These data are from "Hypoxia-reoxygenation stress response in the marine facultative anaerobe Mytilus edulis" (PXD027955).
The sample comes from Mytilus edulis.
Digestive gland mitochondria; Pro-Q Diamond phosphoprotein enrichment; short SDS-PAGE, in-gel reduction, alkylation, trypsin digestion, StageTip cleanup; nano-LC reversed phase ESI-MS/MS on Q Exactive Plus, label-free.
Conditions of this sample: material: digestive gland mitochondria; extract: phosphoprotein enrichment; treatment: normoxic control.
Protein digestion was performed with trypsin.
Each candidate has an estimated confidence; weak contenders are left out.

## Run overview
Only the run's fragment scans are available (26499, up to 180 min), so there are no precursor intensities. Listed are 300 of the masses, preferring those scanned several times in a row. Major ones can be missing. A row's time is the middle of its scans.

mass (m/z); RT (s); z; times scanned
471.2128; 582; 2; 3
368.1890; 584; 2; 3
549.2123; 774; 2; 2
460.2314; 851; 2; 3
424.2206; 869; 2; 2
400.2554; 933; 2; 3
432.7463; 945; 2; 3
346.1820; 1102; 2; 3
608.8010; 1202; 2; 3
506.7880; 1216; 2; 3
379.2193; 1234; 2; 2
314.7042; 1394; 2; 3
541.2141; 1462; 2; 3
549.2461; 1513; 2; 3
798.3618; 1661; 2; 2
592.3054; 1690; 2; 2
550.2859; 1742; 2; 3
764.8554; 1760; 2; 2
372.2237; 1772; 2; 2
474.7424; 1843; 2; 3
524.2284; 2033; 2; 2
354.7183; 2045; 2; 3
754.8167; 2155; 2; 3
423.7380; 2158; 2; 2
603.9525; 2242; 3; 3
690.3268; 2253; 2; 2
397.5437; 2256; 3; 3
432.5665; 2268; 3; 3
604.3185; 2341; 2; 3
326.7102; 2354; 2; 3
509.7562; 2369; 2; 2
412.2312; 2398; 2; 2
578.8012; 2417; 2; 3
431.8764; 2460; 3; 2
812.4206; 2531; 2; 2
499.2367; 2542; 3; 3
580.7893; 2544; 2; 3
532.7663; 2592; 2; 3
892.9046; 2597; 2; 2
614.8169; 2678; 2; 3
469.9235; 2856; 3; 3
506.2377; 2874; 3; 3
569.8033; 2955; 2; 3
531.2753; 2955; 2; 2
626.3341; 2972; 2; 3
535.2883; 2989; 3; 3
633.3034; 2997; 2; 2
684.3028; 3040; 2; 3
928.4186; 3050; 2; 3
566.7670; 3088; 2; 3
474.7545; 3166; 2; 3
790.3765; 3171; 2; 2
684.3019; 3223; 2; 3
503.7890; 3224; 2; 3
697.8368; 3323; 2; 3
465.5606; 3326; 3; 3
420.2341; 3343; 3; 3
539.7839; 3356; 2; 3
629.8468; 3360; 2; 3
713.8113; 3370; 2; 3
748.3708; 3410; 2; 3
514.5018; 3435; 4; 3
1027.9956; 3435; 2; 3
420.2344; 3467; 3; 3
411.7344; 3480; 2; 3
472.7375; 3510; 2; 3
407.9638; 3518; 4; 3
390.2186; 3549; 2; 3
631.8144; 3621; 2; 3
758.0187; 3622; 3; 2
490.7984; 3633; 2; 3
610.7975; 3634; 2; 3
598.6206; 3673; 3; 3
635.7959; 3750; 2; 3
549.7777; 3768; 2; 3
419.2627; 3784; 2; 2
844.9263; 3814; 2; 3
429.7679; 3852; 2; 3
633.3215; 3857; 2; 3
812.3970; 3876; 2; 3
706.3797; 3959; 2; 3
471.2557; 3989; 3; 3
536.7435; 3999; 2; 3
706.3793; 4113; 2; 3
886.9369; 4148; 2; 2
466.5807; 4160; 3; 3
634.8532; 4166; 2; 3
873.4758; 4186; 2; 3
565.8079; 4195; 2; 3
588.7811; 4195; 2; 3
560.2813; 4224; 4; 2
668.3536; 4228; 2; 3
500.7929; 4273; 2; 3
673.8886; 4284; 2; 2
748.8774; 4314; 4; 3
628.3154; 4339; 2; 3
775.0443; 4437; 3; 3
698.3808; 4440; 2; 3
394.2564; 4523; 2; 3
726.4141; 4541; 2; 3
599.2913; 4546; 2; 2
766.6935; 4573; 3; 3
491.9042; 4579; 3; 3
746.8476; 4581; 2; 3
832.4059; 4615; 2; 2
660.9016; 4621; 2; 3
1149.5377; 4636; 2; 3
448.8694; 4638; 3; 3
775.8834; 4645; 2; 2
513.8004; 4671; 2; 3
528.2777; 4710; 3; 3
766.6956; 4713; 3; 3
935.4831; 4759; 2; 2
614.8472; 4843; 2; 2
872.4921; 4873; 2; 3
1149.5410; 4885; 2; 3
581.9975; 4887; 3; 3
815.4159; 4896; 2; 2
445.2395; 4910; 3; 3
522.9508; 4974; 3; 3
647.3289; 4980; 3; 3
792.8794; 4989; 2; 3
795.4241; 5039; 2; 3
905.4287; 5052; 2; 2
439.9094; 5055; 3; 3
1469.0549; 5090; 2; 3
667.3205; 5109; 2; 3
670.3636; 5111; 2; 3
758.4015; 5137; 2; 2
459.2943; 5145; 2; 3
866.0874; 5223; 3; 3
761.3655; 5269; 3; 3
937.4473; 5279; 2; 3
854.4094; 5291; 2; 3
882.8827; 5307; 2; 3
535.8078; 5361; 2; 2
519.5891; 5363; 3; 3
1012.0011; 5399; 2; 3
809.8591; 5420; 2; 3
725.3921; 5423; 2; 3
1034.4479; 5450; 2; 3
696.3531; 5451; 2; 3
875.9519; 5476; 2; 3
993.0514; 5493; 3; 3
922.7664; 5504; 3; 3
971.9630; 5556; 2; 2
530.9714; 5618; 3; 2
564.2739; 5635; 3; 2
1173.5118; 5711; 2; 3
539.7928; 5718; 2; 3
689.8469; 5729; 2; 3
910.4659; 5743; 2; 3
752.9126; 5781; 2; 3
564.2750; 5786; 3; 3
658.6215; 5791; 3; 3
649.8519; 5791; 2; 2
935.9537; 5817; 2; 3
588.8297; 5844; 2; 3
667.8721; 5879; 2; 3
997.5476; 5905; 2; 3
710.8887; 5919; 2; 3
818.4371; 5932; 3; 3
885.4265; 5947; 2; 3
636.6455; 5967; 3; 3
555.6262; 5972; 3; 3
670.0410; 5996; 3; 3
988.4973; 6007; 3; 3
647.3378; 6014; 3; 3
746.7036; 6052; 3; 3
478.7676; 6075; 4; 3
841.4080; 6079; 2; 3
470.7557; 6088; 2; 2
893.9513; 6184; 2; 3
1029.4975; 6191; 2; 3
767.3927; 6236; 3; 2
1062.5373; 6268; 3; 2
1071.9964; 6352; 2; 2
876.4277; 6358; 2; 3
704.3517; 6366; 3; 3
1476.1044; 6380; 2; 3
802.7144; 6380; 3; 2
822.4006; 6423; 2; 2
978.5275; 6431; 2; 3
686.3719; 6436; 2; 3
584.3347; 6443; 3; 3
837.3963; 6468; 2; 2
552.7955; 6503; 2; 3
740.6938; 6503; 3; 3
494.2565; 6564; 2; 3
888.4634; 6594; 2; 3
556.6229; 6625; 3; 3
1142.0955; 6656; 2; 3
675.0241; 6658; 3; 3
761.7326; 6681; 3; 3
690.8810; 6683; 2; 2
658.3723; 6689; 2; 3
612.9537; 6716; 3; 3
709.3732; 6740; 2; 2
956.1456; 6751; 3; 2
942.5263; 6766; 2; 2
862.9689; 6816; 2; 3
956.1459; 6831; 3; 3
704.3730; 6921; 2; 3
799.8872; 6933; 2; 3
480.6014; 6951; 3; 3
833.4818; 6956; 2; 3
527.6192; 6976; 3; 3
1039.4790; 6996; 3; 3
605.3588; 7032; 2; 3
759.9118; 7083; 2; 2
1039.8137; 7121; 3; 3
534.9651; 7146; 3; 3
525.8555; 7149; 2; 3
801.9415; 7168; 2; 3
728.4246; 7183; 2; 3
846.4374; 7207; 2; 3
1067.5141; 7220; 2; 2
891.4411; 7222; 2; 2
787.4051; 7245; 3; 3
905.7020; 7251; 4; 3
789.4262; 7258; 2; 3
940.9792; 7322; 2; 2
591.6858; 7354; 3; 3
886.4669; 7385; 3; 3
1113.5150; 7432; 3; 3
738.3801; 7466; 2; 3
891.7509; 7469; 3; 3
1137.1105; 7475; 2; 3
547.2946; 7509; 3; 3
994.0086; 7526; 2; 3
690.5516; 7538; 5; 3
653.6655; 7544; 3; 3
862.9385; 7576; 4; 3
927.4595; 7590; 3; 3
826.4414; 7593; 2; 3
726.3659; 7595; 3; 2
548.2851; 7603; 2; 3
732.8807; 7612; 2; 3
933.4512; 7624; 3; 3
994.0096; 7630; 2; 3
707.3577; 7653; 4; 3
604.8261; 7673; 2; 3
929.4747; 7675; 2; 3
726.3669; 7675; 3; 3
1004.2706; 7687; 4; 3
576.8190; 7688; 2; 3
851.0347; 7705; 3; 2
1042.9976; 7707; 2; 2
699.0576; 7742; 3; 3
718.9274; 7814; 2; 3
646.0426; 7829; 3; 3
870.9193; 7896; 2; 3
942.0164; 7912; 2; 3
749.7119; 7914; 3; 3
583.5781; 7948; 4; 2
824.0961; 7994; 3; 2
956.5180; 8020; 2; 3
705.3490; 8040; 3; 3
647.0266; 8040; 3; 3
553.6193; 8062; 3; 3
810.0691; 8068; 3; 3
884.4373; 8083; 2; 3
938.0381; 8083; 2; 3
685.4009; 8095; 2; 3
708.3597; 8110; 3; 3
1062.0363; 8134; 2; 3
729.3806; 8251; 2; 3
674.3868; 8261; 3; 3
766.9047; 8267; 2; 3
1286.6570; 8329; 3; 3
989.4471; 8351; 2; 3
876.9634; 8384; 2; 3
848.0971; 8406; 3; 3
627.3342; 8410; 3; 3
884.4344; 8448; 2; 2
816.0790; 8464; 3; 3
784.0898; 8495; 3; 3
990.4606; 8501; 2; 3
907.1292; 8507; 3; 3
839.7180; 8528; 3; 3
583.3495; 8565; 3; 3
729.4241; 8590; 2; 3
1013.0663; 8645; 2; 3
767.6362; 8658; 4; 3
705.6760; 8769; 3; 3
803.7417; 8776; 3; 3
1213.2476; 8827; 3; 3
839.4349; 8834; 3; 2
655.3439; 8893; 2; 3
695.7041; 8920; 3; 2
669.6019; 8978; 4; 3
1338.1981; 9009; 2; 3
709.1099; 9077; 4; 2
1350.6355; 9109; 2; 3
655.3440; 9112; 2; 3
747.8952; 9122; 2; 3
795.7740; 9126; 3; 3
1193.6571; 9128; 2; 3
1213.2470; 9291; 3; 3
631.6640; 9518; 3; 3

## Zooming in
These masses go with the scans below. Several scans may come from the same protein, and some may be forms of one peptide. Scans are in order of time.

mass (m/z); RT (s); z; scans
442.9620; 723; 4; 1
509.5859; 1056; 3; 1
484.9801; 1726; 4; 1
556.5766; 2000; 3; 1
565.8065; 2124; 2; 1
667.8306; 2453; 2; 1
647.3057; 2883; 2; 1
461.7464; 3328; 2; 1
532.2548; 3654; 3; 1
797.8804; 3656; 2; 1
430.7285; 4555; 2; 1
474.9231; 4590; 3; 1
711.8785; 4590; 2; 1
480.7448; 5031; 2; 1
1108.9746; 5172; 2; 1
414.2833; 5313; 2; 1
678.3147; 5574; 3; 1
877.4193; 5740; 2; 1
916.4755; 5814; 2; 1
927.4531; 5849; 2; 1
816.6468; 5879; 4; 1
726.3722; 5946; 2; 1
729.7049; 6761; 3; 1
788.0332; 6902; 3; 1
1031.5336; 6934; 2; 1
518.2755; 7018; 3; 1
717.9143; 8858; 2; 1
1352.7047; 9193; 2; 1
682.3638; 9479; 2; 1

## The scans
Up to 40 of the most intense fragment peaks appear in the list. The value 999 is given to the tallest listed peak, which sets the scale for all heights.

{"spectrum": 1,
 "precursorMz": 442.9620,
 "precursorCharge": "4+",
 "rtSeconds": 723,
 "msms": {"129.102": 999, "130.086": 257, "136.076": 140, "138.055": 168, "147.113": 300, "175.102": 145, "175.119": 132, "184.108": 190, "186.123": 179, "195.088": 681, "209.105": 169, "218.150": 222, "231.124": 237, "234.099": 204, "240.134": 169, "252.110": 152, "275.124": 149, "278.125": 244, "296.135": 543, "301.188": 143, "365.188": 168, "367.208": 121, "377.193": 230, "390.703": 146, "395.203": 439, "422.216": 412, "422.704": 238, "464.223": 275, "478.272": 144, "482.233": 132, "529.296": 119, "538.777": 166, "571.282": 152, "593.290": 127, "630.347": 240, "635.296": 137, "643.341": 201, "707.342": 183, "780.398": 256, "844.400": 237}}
Possible sequences:
1) HGTVSEEGKHNDLM[Oxidation]AK, 99%
Peak assignments: 129.102 (y1-18), 130.086 (y1-17), 147.113 (y1), 186.123 (int(GK)), 195.088 (b2), 218.150 (y2), 231.124 (y4-17^2+), 252.110 (int(HN)), 278.125 (b3-18), 296.135 (b3), 301.188 (y3-64), 365.188 (y3), 367.208 (a4), 377.193 (b4-18), 390.703 (y7-64^2+), 395.203 (b4), 422.704 (y7^2+), 464.223 (b5-18), 478.272 (y4), 482.233 (b5), 529.296 (y5-64), 593.290 (y5), 635.296 (y11-18^2+), 643.341 (y6-64), 707.342 (y6), 780.398 (y7-64), 844.400 (y7)

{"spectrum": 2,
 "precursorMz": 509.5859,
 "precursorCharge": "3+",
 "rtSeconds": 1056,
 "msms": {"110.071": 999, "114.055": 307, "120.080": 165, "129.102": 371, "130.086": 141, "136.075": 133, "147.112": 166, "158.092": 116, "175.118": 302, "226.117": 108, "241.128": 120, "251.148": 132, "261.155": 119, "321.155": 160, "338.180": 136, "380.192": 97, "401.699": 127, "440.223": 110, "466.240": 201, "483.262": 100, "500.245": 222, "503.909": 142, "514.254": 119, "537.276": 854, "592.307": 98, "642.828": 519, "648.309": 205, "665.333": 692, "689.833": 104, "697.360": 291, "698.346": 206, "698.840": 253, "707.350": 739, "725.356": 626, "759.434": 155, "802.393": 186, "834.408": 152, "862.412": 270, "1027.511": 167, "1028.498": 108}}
Possible sequences:
1) [Acetyl]-AETRPQHQAQYR, 99%
Peak assignments: 110.071 (Imm-H), 114.055 (b1), 136.075 (Imm-Y), 158.092 (y1-17), 175.118 (y1), 226.117 (int(PQ)), 321.155 (y2-17), 338.180 (y2), 401.699 (y6^2+), 466.240 (y3), 483.262 (int(TRPQ)), 500.245 (b4), 503.909 (prec-17^3+), 514.254 (y8^2+), 537.276 (y4), 592.307 (y9^2+), 642.828 (y10^2+), 648.309 (y5-17), 665.333 (y5), 697.360 (a6), 698.346 (y11-18^2+), 698.840 (y11-17^2+), 707.350 (y11^2+), 725.356 (b6), 802.393 (y6), 862.412 (b7), 1027.511 (y8)

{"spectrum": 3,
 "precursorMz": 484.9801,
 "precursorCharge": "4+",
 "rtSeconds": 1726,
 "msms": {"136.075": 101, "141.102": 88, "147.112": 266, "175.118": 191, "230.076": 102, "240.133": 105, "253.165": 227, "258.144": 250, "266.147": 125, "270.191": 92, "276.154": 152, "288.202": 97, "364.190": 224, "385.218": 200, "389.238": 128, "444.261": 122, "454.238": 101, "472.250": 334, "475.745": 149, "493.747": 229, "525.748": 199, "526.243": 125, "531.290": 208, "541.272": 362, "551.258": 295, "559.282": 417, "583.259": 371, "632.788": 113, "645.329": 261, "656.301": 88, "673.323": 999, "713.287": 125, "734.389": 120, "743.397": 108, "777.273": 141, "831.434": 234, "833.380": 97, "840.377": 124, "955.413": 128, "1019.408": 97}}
Possible sequences:
1) LRDSSNVDNEM[Oxidation]RDIEK, 99%
Peak assignments: 147.112 (y1), 230.076 (int(DN)), 253.165 (b2-17), 258.144 (y2-18), 270.191 (b2), 276.154 (y2), 385.218 (b3), 389.238 (y3), 454.238 (b4-18), 472.250 (b4), 493.747 (y8-64^2+), 525.748 (y8^2+), 531.290 (a5), 541.272 (b5-18), 551.258 (y9-64^2+), 559.282 (b5), 583.259 (y9^2+), 632.788 (y10^2+), 645.329 (a6), 656.301 (b6-17), 673.323 (b6), 743.397 (y6-64)

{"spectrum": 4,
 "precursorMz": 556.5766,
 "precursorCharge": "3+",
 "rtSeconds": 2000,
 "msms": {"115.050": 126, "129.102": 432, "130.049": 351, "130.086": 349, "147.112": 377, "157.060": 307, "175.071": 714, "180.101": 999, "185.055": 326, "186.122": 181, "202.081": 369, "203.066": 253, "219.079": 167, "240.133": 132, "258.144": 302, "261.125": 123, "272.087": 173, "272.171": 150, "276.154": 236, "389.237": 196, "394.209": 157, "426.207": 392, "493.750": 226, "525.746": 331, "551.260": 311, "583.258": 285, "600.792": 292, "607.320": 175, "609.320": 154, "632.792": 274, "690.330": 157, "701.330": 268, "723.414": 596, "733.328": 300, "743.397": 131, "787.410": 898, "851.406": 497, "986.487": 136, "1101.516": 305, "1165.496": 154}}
Against scan 3, the neutral mass is about 269.18 Da lighter. Shared peaks include scan 3's y1, y2, y3, y8^2+, y9^2+ and y10^2+. Shifted by that mass: scan 3's b4 to 203.066 (b2 here).
Possible sequences:
1) DSSNVDNEM[Oxidation]RDIEK, 99%
Peak assignments: 129.102 (y1-18), 130.086 (y1-17), 147.112 (y1), 175.071 (a2), 185.055 (b2-18), 203.066 (b2), 258.144 (y2-18), 272.087 (b3-18), 276.154 (y2), 389.237 (y3), 493.750 (y8-64^2+), 525.746 (y8^2+), 551.260 (y9-64^2+), 583.258 (y9^2+), 600.792 (y10-64^2+), 632.792 (y10^2+), 701.330 (y12-64^2+), 733.328 (y12^2+), 743.397 (y6-64), 986.487 (y8-64), 1101.516 (y9-64)

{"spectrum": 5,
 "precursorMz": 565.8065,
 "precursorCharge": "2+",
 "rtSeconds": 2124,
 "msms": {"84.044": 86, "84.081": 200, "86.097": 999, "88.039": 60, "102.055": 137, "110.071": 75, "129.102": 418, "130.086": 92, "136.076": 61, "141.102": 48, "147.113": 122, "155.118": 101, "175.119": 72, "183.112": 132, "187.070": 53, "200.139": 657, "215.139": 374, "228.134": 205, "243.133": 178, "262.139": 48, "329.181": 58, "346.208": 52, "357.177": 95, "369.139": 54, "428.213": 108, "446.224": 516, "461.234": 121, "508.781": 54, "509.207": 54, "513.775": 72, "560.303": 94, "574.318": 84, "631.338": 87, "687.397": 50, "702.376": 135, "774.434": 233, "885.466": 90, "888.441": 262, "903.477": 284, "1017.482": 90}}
Possible sequences:
1) EQVSLEVQAK, 95%
Peak assignments: 84.044 (Imm-E-18), 84.081 (Imm-K-17), 86.097 (Imm-L/I), 102.055 (a1), 129.102 (y1-18), 130.086 (y1-17), 147.113 (y1), 200.139 (y2-18), 329.181 (a3), 346.208 (y3), 357.177 (b3), 428.213 (int(EVQA)), 574.318 (y5), 687.397 (y6), 774.434 (y7)
Further peaks fit a co-eluting peptide: IEGEAAVDQAK (2+, m/z 565.79): 243.133 (b2), 461.234 (y4), 560.303 (y5), 631.338 (y6), 702.376 (y7), 888.441 (y9), 1017.482 (y10)

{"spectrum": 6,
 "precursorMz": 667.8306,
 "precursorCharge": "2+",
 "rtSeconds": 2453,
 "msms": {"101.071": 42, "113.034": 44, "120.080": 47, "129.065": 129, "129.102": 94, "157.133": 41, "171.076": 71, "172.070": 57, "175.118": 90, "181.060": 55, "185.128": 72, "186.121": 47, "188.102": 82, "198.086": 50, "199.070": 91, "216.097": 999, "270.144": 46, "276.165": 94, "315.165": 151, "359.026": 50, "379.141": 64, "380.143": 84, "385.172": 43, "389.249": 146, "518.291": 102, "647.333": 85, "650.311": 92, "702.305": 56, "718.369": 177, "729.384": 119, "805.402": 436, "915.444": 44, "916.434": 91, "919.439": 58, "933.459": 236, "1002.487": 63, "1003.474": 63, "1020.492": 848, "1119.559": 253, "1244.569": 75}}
Possible sequences:
1) TNVSQSAEEIRT, 99%
Peak assignments: 101.071 (Imm-Q), 188.102 (a2), 198.086 (b2-18), 199.070 (b2-17), 216.097 (b2), 276.165 (y2), 315.165 (b3), 385.172 (b4-17), 389.249 (y3), 518.291 (y4), 647.333 (y5), 718.369 (y6), 805.402 (y7), 915.444 (y8-18), 916.434 (y8-17), 933.459 (y8), 1002.487 (y9-18), 1003.474 (y9-17), 1020.492 (y9), 1119.559 (y10)

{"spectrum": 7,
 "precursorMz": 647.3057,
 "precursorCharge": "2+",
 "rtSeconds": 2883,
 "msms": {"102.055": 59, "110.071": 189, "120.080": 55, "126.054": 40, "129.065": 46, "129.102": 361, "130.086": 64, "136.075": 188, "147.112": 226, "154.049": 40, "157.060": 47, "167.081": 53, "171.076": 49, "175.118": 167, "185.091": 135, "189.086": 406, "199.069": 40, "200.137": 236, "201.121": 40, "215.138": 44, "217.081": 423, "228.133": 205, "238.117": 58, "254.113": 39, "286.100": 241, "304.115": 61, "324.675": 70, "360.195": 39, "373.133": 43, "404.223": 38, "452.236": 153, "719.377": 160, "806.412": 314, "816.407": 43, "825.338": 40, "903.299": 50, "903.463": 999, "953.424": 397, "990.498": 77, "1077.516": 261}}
Possible sequences:
1) SESSPSAPFGATR, 99%
Peak assignments: 102.055 (Imm-E), 120.080 (Imm-F), 129.065 (int(GA)), 167.081 (int(SP-18)), 175.118 (y1), 185.091 (int(SP)), 189.086 (a2), 199.069 (b2-18), 217.081 (b2), 286.100 (b3-18), 304.115 (b3), 324.675 (y6^2+), 360.195 (y7^2+), 373.133 (b4-18), 404.223 (y4), 452.236 (y9^2+), 719.377 (y7), 806.412 (y8), 903.463 (y9), 990.498 (y10), 1077.516 (y11)

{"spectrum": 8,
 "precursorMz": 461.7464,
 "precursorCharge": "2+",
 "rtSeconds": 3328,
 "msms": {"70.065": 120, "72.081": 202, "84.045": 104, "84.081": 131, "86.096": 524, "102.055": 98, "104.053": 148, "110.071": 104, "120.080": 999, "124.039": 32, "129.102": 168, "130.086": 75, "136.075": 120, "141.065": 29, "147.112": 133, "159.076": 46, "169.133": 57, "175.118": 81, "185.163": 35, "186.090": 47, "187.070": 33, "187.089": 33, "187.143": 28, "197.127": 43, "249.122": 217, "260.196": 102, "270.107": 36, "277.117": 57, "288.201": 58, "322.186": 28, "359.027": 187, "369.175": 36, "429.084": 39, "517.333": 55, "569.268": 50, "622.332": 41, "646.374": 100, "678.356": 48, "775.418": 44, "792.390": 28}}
Possible sequences:
1) FEEASVLK, 99%
Peak assignments: 72.081 (Imm-V), 84.045 (Imm-E-18), 84.081 (Imm-K-17), 86.096 (Imm-L/I), 102.055 (Imm-E), 120.080 (Imm-F), 129.102 (y1-18), 130.086 (y1-17), 141.065 (int(AS-18)), 147.112 (y1), 159.076 (int(AS)), 249.122 (a2), 260.196 (y2), 277.117 (b2), 517.333 (y5), 646.374 (y6), 775.418 (y7)

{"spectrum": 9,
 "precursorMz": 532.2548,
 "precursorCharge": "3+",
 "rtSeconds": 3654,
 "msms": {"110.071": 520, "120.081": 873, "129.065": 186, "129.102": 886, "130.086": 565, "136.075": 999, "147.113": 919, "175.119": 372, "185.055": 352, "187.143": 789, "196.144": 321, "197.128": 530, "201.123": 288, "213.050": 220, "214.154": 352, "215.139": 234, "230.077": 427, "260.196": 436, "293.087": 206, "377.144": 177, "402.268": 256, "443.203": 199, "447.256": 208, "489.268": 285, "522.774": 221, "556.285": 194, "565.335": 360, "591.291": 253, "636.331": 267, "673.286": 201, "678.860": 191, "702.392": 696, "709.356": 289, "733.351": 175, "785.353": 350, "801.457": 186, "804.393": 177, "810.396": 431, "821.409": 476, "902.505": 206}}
Possible sequences:
1) DNEGYNTVHYAALK, 99%
Peak assignments: 110.071 (Imm-H), 129.102 (y1-18), 130.086 (y1-17), 136.075 (Imm-Y), 147.113 (y1), 213.050 (b2-17), 230.077 (b2), 260.196 (y2), 402.268 (y4), 443.203 (int(HYAA)), 565.335 (y5), 702.392 (y6), 801.457 (y7), 902.505 (y8)

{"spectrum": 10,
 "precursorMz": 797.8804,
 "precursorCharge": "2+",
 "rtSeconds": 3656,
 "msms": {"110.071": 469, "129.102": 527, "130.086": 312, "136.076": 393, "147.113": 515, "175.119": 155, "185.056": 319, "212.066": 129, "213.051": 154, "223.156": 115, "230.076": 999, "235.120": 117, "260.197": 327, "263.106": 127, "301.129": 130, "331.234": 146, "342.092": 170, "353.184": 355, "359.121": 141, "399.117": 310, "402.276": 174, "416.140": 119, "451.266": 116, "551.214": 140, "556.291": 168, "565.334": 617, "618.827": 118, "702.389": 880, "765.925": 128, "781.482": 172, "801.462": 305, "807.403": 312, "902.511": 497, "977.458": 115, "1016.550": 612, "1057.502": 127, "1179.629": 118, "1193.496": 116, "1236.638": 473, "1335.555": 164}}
The same neutral mass as scan 9, at another charge and at about the same time. Recurring here: that scan's b2, y1, y2, y4, y5, y6, y7 and y8.
Possible sequences:
1) DNEGYNTVHYAALK, 99%
Peak assignments: 110.071 (Imm-H), 129.102 (y1-18), 130.086 (y1-17), 136.076 (Imm-Y), 147.113 (y1), 212.066 (b2-18), 213.051 (b2-17), 230.076 (b2), 260.197 (y2), 301.129 (int(HY)), 331.234 (y3), 342.092 (b3-17), 359.121 (b3), 399.117 (b4-17), 402.276 (y4), 416.140 (b4), 565.334 (y5), 618.827 (y11^2+), 702.389 (y6), 801.462 (y7), 902.511 (y8), 1016.550 (y9), 1179.629 (y10), 1193.496 (b10), 1236.638 (y11), 1335.555 (b12)

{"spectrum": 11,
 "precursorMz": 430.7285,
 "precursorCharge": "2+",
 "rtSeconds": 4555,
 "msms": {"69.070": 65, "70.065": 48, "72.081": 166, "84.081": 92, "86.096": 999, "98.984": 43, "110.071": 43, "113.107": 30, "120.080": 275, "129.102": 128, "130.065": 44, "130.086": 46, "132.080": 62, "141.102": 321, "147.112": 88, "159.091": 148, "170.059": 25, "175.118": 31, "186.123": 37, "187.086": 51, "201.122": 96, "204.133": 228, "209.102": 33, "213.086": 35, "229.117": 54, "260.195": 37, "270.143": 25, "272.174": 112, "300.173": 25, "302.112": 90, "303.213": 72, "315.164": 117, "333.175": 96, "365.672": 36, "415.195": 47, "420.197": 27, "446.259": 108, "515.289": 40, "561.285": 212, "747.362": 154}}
Possible sequences:
1) IWDEIGK, 45%
2) LWDELGK, 45%
Leucine and isoleucine cannot be told apart here.
Peak assignments (best match): 84.081 (Imm-K-17), 86.096 (Imm-L/I), 129.102 (y1-18), 130.086 (y1-17), 147.112 (y1), 159.091 (Imm-W), 186.123 (y2-18), 204.133 (y2), 272.174 (a2), 300.173 (b2), 302.112 (int(WD)), 365.672 (y6-17^2+), 415.195 (b3), 446.259 (y4), 561.285 (y5), 747.362 (y6)

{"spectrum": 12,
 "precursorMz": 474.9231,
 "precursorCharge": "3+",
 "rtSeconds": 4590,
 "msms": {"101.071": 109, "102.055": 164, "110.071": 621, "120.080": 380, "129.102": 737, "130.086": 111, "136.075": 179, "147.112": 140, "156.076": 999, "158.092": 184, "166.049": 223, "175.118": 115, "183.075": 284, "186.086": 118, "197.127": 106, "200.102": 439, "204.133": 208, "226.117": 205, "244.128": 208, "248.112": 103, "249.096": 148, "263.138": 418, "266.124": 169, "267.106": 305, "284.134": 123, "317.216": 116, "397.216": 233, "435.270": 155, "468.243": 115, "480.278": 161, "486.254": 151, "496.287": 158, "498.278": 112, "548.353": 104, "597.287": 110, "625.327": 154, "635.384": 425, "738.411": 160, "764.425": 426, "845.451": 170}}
Possible sequences:
1) AQIDKELEVLQH, 99%
Peak assignments: 101.071 (Imm-Q), 102.055 (Imm-E), 110.071 (Imm-H), 156.076 (y1), 183.075 (b2-17), 200.102 (b2), 266.124 (y2-18), 267.106 (y2-17), 284.134 (y2), 397.216 (y3), 486.254 (int(IDKE)), 496.287 (y4), 498.278 (y8^2+), 625.327 (y5), 738.411 (y6)

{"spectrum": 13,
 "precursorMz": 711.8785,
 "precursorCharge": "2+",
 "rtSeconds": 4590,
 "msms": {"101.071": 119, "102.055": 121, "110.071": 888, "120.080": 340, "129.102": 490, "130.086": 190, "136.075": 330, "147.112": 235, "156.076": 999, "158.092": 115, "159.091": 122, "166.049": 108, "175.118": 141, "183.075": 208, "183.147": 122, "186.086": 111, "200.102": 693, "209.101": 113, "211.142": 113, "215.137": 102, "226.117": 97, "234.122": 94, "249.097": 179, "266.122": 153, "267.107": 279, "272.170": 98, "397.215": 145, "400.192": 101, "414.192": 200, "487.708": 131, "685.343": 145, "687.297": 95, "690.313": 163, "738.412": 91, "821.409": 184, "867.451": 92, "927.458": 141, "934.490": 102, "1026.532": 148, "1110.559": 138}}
Same neutral mass as scan 12, at another charge and at about the same time. Recurring here: scan 12's b2, y1, y3 and y6.
Possible sequences:
1) AQIDKELEVLQH, 90%
Peak assignments: 101.071 (Imm-Q), 102.055 (Imm-E), 110.071 (Imm-H), 156.076 (y1), 183.075 (b2-17), 200.102 (b2), 266.122 (y2-18), 267.107 (y2-17), 397.215 (y3), 685.343 (b6), 738.412 (y6), 867.451 (y7), 927.458 (b8), 1026.532 (b9), 1110.559 (y9)

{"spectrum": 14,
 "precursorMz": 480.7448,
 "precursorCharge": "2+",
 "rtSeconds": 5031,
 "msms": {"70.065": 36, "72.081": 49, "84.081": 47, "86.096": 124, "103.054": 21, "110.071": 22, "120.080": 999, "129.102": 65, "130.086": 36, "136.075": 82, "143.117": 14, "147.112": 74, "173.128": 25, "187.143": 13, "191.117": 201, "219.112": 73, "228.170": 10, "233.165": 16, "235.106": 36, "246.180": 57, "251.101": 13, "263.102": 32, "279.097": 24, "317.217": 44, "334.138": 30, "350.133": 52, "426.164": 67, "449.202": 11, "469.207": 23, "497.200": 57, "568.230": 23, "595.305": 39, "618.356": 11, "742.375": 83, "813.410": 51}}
Possible sequences:
1) FAFDYAVK, 99%
Peak assignments: 72.081 (Imm-V), 84.081 (Imm-K-17), 120.080 (Imm-F), 129.102 (y1-18), 130.086 (y1-17), 136.075 (Imm-Y), 147.112 (y1), 191.117 (a2), 219.112 (b2), 228.170 (y2-18), 235.106 (int(YA)), 246.180 (y2), 251.101 (int(DY-28)), 263.102 (int(FD)), 279.097 (int(DY)), 317.217 (y3), 334.138 (int(AFD)), 350.133 (int(DYA)), 426.164 (int(FDY)), 449.202 (int(DYAV)), 497.200 (int(AFDY)), 595.305 (y5), 742.375 (y6), 813.410 (y7)

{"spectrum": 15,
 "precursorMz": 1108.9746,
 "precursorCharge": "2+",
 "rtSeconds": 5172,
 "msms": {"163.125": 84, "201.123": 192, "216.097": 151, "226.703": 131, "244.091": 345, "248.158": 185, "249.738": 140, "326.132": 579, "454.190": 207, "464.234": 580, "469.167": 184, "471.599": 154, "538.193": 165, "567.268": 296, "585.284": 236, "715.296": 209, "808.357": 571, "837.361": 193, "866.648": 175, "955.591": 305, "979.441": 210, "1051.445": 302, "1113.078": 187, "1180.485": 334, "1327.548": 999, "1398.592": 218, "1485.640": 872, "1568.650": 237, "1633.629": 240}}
Possible sequences:
1) EVDQLM[Oxidation]SAFENENTESETK, 99%
Peak assignments: 201.123 (a2), 216.097 (int(NT)), 244.091 (int(DQ)), 248.158 (y2), 326.132 (b3-18), 454.190 (b4-18), 464.234 (y4), 567.268 (b5-18), 585.284 (b5), 715.296 (b6-17), 808.357 (y7), 1051.445 (y9), 1180.485 (y10), 1327.548 (y11), 1398.592 (y12), 1485.640 (y13), 1568.650 (y14-64)

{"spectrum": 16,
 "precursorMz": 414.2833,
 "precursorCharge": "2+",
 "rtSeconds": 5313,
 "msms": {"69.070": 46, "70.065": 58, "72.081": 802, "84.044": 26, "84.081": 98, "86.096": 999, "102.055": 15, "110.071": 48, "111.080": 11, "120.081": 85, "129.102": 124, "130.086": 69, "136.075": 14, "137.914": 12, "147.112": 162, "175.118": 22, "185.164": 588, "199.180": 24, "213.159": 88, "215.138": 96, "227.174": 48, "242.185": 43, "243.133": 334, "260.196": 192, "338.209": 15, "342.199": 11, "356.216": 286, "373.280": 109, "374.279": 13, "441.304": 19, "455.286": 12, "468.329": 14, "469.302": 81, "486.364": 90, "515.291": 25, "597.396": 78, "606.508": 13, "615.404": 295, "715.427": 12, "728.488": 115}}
Possible sequences:
1) VIELLLK, 95%
Peak assignments: 72.081 (Imm-V), 84.044 (Imm-E-18), 84.081 (Imm-K-17), 86.096 (Imm-L/I), 102.055 (Imm-E), 129.102 (y1-18), 130.086 (y1-17), 147.112 (y1), 185.164 (a2), 199.180 (int(LL-28)), 213.159 (b2), 215.138 (int(IE-28)), 227.174 (int(LL)), 242.185 (y2-18), 243.133 (int(IE)), 260.196 (y2), 342.199 (b3), 356.216 (int(IEL)), 373.280 (y3), 455.286 (b4), 469.302 (int(IELL)), 486.364 (y4), 597.396 (y5-18), 615.404 (y5), 728.488 (y6)

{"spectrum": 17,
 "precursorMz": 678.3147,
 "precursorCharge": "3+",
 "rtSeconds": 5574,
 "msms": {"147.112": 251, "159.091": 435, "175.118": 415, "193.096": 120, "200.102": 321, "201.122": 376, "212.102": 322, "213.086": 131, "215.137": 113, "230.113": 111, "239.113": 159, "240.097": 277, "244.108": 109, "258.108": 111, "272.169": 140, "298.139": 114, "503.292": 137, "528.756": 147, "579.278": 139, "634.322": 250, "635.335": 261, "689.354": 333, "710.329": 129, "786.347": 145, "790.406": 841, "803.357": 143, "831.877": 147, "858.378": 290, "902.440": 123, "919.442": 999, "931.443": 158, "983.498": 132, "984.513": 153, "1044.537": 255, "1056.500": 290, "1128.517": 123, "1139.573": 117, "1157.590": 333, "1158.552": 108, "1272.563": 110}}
Possible sequences:
1) QEIGWFDTHETGELNTR, 99%
Peak assignments: 159.091 (Imm-W), 175.118 (y1), 230.113 (a2), 239.113 (int(TH)), 240.097 (b2-18), 244.108 (int(GW)), 258.108 (b2), 503.292 (y4), 528.756 (y9^2+), 579.278 (y10^2+), 689.354 (y6), 710.329 (y12^2+), 790.406 (y7), 803.357 (y13^2+), 831.877 (y14^2+), 858.378 (b7-18), 919.442 (y8), 1056.500 (y9), 1272.563 (y11)

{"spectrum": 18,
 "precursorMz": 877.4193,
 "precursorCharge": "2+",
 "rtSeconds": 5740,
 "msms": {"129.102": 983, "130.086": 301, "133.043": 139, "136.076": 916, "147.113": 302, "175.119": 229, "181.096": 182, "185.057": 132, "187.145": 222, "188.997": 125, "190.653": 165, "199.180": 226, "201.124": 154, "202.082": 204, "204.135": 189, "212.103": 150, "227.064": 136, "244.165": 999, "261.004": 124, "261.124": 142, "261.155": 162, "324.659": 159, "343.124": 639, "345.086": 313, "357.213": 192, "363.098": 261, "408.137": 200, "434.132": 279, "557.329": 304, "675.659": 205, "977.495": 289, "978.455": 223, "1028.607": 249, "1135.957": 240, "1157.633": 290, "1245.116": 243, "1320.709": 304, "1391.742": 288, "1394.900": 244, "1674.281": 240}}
Possible sequences:
1) DSC[Carbamidomethyl]AYEDISKLDLPK, 90%
Peak assignments: 129.102 (y1-18), 130.086 (y1-17), 133.043 (Imm-C(cam)), 136.076 (Imm-Y), 147.113 (y1), 185.057 (b2-18), 201.124 (int(IS)), 244.165 (y2), 345.086 (b3-18), 357.213 (int(KLD)), 363.098 (b3), 408.137 (int(YED)), 434.132 (b4), 1028.607 (y9), 1157.633 (y10), 1320.709 (y11), 1391.742 (y12)

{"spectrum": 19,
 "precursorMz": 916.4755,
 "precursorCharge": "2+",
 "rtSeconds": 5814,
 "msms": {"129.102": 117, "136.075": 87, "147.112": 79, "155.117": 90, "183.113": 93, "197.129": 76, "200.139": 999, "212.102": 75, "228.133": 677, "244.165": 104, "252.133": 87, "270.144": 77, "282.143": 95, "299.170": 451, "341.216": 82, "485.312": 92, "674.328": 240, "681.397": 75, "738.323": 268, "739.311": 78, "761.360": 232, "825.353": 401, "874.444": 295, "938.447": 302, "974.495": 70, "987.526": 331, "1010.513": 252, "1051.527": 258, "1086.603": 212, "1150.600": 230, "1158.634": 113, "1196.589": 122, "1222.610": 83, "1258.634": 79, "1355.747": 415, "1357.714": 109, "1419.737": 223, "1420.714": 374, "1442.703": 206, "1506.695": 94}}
Possible sequences:
1) NIANPTAVLLSGC[Carbamidomethyl]NM[Oxidation]LK, 99%
Peak assignments: 129.102 (y1-18), 147.112 (y1), 200.139 (a2), 212.102 (int(NP)), 228.133 (b2), 252.133 (int(PTA-18)), 270.144 (int(PTA)), 282.143 (b3-17), 299.170 (b3), 674.328 (y6-64), 738.323 (y6), 761.360 (y7-64), 825.353 (y7), 874.444 (y8-64), 938.447 (y8), 987.526 (y9-64), 1051.527 (y9), 1150.600 (y10), 1419.737 (y13)

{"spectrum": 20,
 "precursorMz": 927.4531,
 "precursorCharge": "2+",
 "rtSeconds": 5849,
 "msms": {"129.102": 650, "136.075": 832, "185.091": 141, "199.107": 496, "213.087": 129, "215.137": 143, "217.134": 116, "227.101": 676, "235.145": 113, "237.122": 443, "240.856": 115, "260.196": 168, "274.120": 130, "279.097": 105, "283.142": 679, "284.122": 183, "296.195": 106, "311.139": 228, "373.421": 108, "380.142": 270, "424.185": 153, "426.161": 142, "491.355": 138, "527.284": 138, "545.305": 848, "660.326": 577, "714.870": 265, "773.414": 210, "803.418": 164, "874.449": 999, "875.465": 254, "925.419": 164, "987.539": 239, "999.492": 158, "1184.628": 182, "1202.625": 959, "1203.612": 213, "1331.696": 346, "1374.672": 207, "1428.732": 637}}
Possible sequences:
1) FYDPEGGTITLDGNNLK, 99%
Peak assignments: 129.102 (y1-18), 136.075 (Imm-Y), 185.091 (int(DP-28)), 199.107 (int(PE-28)), 213.087 (int(DP)), 215.137 (int(TI)), 227.101 (int(PE)), 260.196 (y2), 279.097 (int(YD)), 283.142 (a2), 284.122 (int(PEG)), 311.139 (b2), 426.161 (b3), 545.305 (y5), 660.326 (y6), 714.870 (y14^2+), 773.414 (y7), 874.449 (y8), 987.539 (y9), 1184.628 (y12-18), 1202.625 (y12), 1331.696 (y13), 1428.732 (y14)

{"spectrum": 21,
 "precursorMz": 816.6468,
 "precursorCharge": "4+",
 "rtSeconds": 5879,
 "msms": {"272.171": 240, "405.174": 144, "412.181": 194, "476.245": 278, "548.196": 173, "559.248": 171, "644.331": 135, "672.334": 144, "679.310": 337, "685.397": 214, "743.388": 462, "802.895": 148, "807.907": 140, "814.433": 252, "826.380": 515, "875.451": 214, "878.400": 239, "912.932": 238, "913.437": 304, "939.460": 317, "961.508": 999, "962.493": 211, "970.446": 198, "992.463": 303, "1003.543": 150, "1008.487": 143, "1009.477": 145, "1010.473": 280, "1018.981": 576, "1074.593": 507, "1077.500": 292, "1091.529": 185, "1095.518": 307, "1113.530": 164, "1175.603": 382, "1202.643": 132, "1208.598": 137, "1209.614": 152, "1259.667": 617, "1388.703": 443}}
Possible sequences:
1) DANIHEFISSLPDGYDTNVGDKGTQLSGGQK, 90%
Peak assignments: 405.174 (b7-18^2+), 476.245 (y5), 548.196 (int(PDGYD)), 802.895 (y16^2+), 875.451 (y9), 912.932 (y18^2+), 913.437 (y18^2+ iso1), 970.446 (y19^2+), 1003.543 (y10), 1009.477 (b9-18), 1010.473 (y20-17^2+), 1018.981 (y20^2+), 1175.603 (y12), 1388.703 (y14)

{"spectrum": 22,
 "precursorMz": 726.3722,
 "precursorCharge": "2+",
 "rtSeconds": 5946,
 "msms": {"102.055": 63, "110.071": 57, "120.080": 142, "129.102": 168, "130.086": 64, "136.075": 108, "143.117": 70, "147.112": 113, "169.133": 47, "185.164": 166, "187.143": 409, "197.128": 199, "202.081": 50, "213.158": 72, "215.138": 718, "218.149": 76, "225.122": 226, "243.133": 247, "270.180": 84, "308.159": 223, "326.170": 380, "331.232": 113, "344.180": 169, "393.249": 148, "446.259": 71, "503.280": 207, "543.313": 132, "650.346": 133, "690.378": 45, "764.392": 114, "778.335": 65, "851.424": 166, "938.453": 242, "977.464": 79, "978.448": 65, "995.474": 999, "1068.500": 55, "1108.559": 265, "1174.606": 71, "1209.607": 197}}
Possible sequences:
1) ELTLGSSNFGDLAK, 99%
Peak assignments: 102.055 (a1), 120.080 (Imm-F), 129.102 (y1-18), 130.086 (y1-17), 147.112 (y1), 202.081 (int(SN)), 215.138 (a2), 218.149 (y2), 225.122 (b2-18), 243.133 (b2), 326.170 (b3-18), 331.232 (y3), 344.180 (b3), 446.259 (y4), 503.280 (y5), 650.346 (y6), 764.392 (y7), 851.424 (y8), 938.453 (y9), 977.464 (y10-18), 978.448 (y10-17), 995.474 (y10), 1108.559 (y11), 1209.607 (y12)

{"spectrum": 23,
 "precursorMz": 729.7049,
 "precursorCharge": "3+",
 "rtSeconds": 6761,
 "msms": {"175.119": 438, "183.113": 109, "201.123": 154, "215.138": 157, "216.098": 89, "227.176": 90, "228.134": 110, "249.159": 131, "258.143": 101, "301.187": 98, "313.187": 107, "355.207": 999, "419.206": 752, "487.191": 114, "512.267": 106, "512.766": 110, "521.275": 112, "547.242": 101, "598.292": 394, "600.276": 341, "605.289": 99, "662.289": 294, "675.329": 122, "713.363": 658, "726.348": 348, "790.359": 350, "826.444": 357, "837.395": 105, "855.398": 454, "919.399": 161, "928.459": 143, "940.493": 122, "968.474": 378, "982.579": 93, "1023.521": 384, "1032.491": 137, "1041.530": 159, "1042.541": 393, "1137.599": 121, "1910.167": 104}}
Possible sequences:
1) YGHELLINTLLEQGADPM[Oxidation]R with an M+1 precursor, 95%
Peak assignments: 175.119 (y1), 215.138 (int(TL)), 216.098 (int(NT)), 227.176 (int(LL)), 228.134 (int(IN)), 355.207 (y3-64), 419.206 (y3), 487.191 (b4), 512.267 (b9-18^2+), 512.766 (b9-17^2+), 521.275 (b9^2+), 598.292 (y6-64), 600.276 (b5), 662.289 (y6), 713.363 (b6), 726.348 (y7-64), 790.359 (y7), 826.444 (b7), 855.398 (y8-64), 919.399 (y8), 940.493 (b8), 968.474 (y9-64), 1023.521 (b9-18), 1032.491 (y9), 1041.530 (b9), 1042.541 (b9 iso1), 1137.599 (b10-17)

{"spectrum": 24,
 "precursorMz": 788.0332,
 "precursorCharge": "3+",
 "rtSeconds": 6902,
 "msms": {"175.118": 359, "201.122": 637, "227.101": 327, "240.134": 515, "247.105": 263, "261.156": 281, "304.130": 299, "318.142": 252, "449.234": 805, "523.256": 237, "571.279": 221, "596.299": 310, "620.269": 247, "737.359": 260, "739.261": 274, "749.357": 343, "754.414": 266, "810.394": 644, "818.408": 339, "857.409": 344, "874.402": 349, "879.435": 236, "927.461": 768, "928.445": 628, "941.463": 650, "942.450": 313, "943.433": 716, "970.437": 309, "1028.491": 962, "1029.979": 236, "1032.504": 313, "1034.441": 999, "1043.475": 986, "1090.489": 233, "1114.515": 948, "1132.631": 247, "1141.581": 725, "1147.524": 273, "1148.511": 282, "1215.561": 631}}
Possible sequences:
1) M[Oxidation]GVADRLDC[Carbamidomethyl]ITADANFFSTNK, 99%
Peak assignments: 240.134 (b3-64), 261.156 (y2), 304.130 (b3), 449.234 (y4), 596.299 (y5), 857.409 (y7), 874.402 (b8), 928.445 (y8), 970.437 (b9-64), 1029.979 (y18^2+), 1034.441 (b9), 1043.475 (y9), 1114.515 (y10), 1147.524 (b10), 1215.561 (y11)

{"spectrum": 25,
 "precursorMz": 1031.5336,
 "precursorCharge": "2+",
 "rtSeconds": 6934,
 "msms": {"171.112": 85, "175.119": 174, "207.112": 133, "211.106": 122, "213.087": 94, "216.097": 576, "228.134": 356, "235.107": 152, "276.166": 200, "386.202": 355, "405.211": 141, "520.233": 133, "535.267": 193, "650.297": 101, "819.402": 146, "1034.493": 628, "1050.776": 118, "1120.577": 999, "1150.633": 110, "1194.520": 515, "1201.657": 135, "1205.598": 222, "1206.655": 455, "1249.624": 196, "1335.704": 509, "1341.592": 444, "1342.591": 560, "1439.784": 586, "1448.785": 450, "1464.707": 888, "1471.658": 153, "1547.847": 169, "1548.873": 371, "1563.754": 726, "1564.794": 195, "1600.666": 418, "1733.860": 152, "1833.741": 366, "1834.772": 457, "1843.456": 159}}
Possible sequences:
1) SQIGIVSQEPILFDC[Carbamidomethyl]SIR, 99%
Peak assignments: 175.119 (y1), 216.097 (b2), 386.202 (b4), 535.267 (y4), 650.297 (y5), 1120.577 (y9), 1249.624 (y10), 1464.707 (y12), 1563.754 (y13), 1733.860 (y15)

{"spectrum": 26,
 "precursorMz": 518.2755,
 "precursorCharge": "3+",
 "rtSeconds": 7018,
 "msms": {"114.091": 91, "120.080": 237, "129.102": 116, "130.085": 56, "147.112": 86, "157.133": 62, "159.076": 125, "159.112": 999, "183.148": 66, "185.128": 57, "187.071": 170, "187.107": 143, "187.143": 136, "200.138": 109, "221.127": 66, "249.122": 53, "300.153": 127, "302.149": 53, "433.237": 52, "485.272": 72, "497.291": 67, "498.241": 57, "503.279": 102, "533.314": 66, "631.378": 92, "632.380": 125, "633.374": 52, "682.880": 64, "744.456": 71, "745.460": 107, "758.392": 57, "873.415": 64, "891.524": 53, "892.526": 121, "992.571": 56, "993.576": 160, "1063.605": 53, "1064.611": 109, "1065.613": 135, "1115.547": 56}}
Possible sequences:
1) NLPLELDFLHEGR, 90%
2) ILDGYPFDVC[Carbamidomethyl]ILK, 10%
Different peptides fit this precursor.
Peak assignments (best match): 120.080 (Imm-F), 200.138 (a2), 498.241 (y4), 758.392 (y6), 873.415 (y7), 1115.547 (y9)

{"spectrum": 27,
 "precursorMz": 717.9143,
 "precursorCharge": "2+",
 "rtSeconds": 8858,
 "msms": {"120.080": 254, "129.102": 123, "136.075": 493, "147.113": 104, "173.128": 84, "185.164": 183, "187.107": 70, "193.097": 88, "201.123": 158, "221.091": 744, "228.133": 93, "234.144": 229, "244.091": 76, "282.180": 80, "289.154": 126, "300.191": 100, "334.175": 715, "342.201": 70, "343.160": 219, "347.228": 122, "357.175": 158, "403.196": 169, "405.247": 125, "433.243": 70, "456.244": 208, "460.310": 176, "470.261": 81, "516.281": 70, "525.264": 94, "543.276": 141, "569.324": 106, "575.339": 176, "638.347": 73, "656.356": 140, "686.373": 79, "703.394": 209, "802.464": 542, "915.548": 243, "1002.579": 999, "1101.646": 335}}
Possible sequences:
1) YGLVSIVQDLISK, 99%
Peak assignments: 129.102 (y1-18), 136.075 (Imm-Y), 147.113 (y1), 173.128 (int(SI-28)), 187.107 (int(VS)), 193.097 (a2), 201.123 (int(SI)), 221.091 (b2), 228.133 (int(VQ)), 234.144 (y2), 244.091 (int(QD)), 282.180 (int(LVS-18)), 300.191 (int(LVS)), 334.175 (b3), 342.201 (int(DLI)), 343.160 (int(VQD)), 347.228 (y3), 357.175 (int(QDL)), 405.247 (a4), 433.243 (b4), 456.244 (int(IVQD)), 460.310 (y4), 470.261 (int(QDLI)), 575.339 (y5), 686.373 (y6-17), 703.394 (y6), 802.464 (y7), 915.548 (y8), 1002.579 (y9), 1101.646 (y10)

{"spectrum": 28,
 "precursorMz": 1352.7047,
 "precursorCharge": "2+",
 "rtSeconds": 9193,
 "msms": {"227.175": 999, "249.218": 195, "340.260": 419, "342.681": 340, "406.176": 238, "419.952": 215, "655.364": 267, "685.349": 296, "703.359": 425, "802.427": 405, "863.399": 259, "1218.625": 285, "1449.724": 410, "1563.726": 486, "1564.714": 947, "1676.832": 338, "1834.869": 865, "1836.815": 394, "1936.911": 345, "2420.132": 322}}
Possible sequences:
1) ILLLDEATSALDTESESIVQEALDK with an M+1 precursor, 90%
Peak assignments: 227.175 (b2), 340.260 (b3), 685.349 (y6-18), 703.359 (y6), 802.427 (y7), 1218.625 (y11), 1563.726 (y14), 1676.832 (y15), 1834.869 (y17)

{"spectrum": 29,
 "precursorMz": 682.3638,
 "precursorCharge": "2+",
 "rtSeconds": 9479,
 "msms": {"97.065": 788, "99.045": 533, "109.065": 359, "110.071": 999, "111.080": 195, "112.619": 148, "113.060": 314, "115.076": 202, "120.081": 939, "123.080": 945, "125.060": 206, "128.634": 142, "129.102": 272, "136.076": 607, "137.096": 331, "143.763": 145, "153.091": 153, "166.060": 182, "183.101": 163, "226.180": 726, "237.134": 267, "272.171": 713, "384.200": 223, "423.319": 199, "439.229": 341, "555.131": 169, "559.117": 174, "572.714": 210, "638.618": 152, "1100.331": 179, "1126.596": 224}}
Possible sequences:
1) KAFSINAC[Carbamidomethyl]ISPR, 60%
Peak assignments: 120.081 (Imm-F), 272.171 (y2)

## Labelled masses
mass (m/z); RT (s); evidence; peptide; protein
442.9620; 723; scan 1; HGTVSEEGKHNDLM[Oxidation]AK; ABCB1 (A0A8S3TG91)
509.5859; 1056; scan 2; [Acetyl]-AETRPQHQAQYR; Oxysterol-binding protein (A0A8S3SNY9)
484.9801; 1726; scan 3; LRDSSNVDNEM[Oxidation]RDIEK; SLC2A13 (A0A8S3UT14)
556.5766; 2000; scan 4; DSSNVDNEM[Oxidation]RDIEK; SLC2A13 (A0A8S3UT14)
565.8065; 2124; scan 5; EQVSLEVQAK; Oxysterol-binding protein (A0A8S3SNY9)
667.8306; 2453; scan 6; TNVSQSAEEIRT; Uncharacterized protein (A0A8S3VHP3)
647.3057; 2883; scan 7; SESSPSAPFGATR; ANKRD28 (A0A8S3V2N4)
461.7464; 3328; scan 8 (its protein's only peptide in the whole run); FEEASVLK; RALBP1 (A0A8S3RU12) (rests on one peptide)
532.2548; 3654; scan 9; DNEGYNTVHYAALK; ANKRD28 (A0A8S3V2N4)
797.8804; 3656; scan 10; DNEGYNTVHYAALK; ANKRD28 (A0A8S3V2N4)
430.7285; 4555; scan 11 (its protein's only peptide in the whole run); IWDEIGK (I or L uncertain); Uncharacterized protein (A0A8S3QGL2) (rests on one peptide)
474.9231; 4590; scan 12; AQIDKELEVLQH; Large ribosomal subunit protein mL50 (A0A8S3PTT0)
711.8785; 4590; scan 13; AQIDKELEVLQH; Large ribosomal subunit protein mL50 (A0A8S3PTT0)
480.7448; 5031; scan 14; FAFDYAVK; Isocitrate dehydrogenase [NAD] subunit, mitochondrial (A0A8S3Q4Y3)
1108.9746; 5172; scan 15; EVDQLM[Oxidation]SAFENENTESETK; Reticulon-like protein (A0A8S3UVX9)
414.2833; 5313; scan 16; VIELLLK; ANKRD28 (A0A8S3V2N4)
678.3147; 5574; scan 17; QEIGWFDTHETGELNTR; ABCB1 (A0A8S3TG91)
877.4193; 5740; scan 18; DSC[Carbamidomethyl]AYEDISKLDLPK; Large ribosomal subunit protein mL50 (A0A8S3PTT0)
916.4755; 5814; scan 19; NIANPTAVLLSGC[Carbamidomethyl]NM[Oxidation]LK; Isocitrate dehydrogenase [NAD] subunit, mitochondrial (A0A8S3Q4Y3)
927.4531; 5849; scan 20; FYDPEGGTITLDGNNLK; ABCB1 (A0A8S3TG91)
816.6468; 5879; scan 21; DANIHEFISSLPDGYDTNVGDKGTQLSGGQK; ABCB1 (A0A8S3TG91)
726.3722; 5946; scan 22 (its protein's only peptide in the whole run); ELTLGSSNFGDLAK; Tetraspanin (A0A8S3QE96) (rests on one peptide)
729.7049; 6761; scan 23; YGHELLINTLLEQGADPM[Oxidation]R with an M+1 precursor; ANKRD28 (A0A8S3V2N4)
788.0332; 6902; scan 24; M[Oxidation]GVADRLDC[Carbamidomethyl]ITADANFFSTNK; Uncharacterized protein (A0A8S3TVX0)
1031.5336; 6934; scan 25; SQIGIVSQEPILFDC[Carbamidomethyl]SIR; ABCB1 (A0A8S3TG91)
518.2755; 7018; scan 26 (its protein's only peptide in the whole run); NLPLELDFLHEGR; ADCK (A0A8S3V766) (rests on one peptide)
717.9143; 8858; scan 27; YGLVSIVQDLISK; ANKRD28 (A0A8S3V2N4)
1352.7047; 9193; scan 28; ILLLDEATSALDTESESIVQEALDK with an M+1 precursor; ABCB1 (A0A8S3TG91)
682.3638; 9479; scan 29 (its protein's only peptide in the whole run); KAFSINAC[Carbamidomethyl]ISPR (uncertain); Methyltransferase FkbM domain-containing protein (A0A8S3S5Z9), if the peptide is right (rests on one peptide)

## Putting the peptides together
- Scans 1, 17, 20, 21, 25 and 28: 6 peptides of ABCB1 (MEDL_43355, A0A8S3TG91). These scans cover residues 236-252, 523-539, 631-655, 1194-1211, 1234-1264 and 1331-1346 of its 1361 residues.
- Scans 2 and 5: 2 peptides of Oxysterol-binding protein (MEDL_33886, A0A8S3SNY9). These scans cover residues 2-13 and 234-243 of its 771 residues.
- Scans 3 and 4: 2 peptides of SLC2A13 (MEDL_59130, A0A8S3UT14). These scans cover residues 225-240 of its 351 residues.
- Scans 7, 9, 10, 16, 23 and 27: 5 peptides of ANKRD28 (MEDL_63592, A0A8S3V2N4). These scans cover residues 338-356, 478-484, 493-506, 815-827 and 878-890 of its 926 residues.
- Scans 12, 13 and 18: 2 peptides of Large ribosomal subunit protein mL50 (MEDL_2182, A0A8S3PTT0). These scans cover residues 149-163 and 205-216 of its 216 residues.
- Scans 14 and 19: 2 peptides of Isocitrate dehydrogenase [NAD] subunit, mitochondrial (MEDL_6289, A0A8S3Q4Y3). These scans cover residues 202-209 and 320-336 of its 385 residues.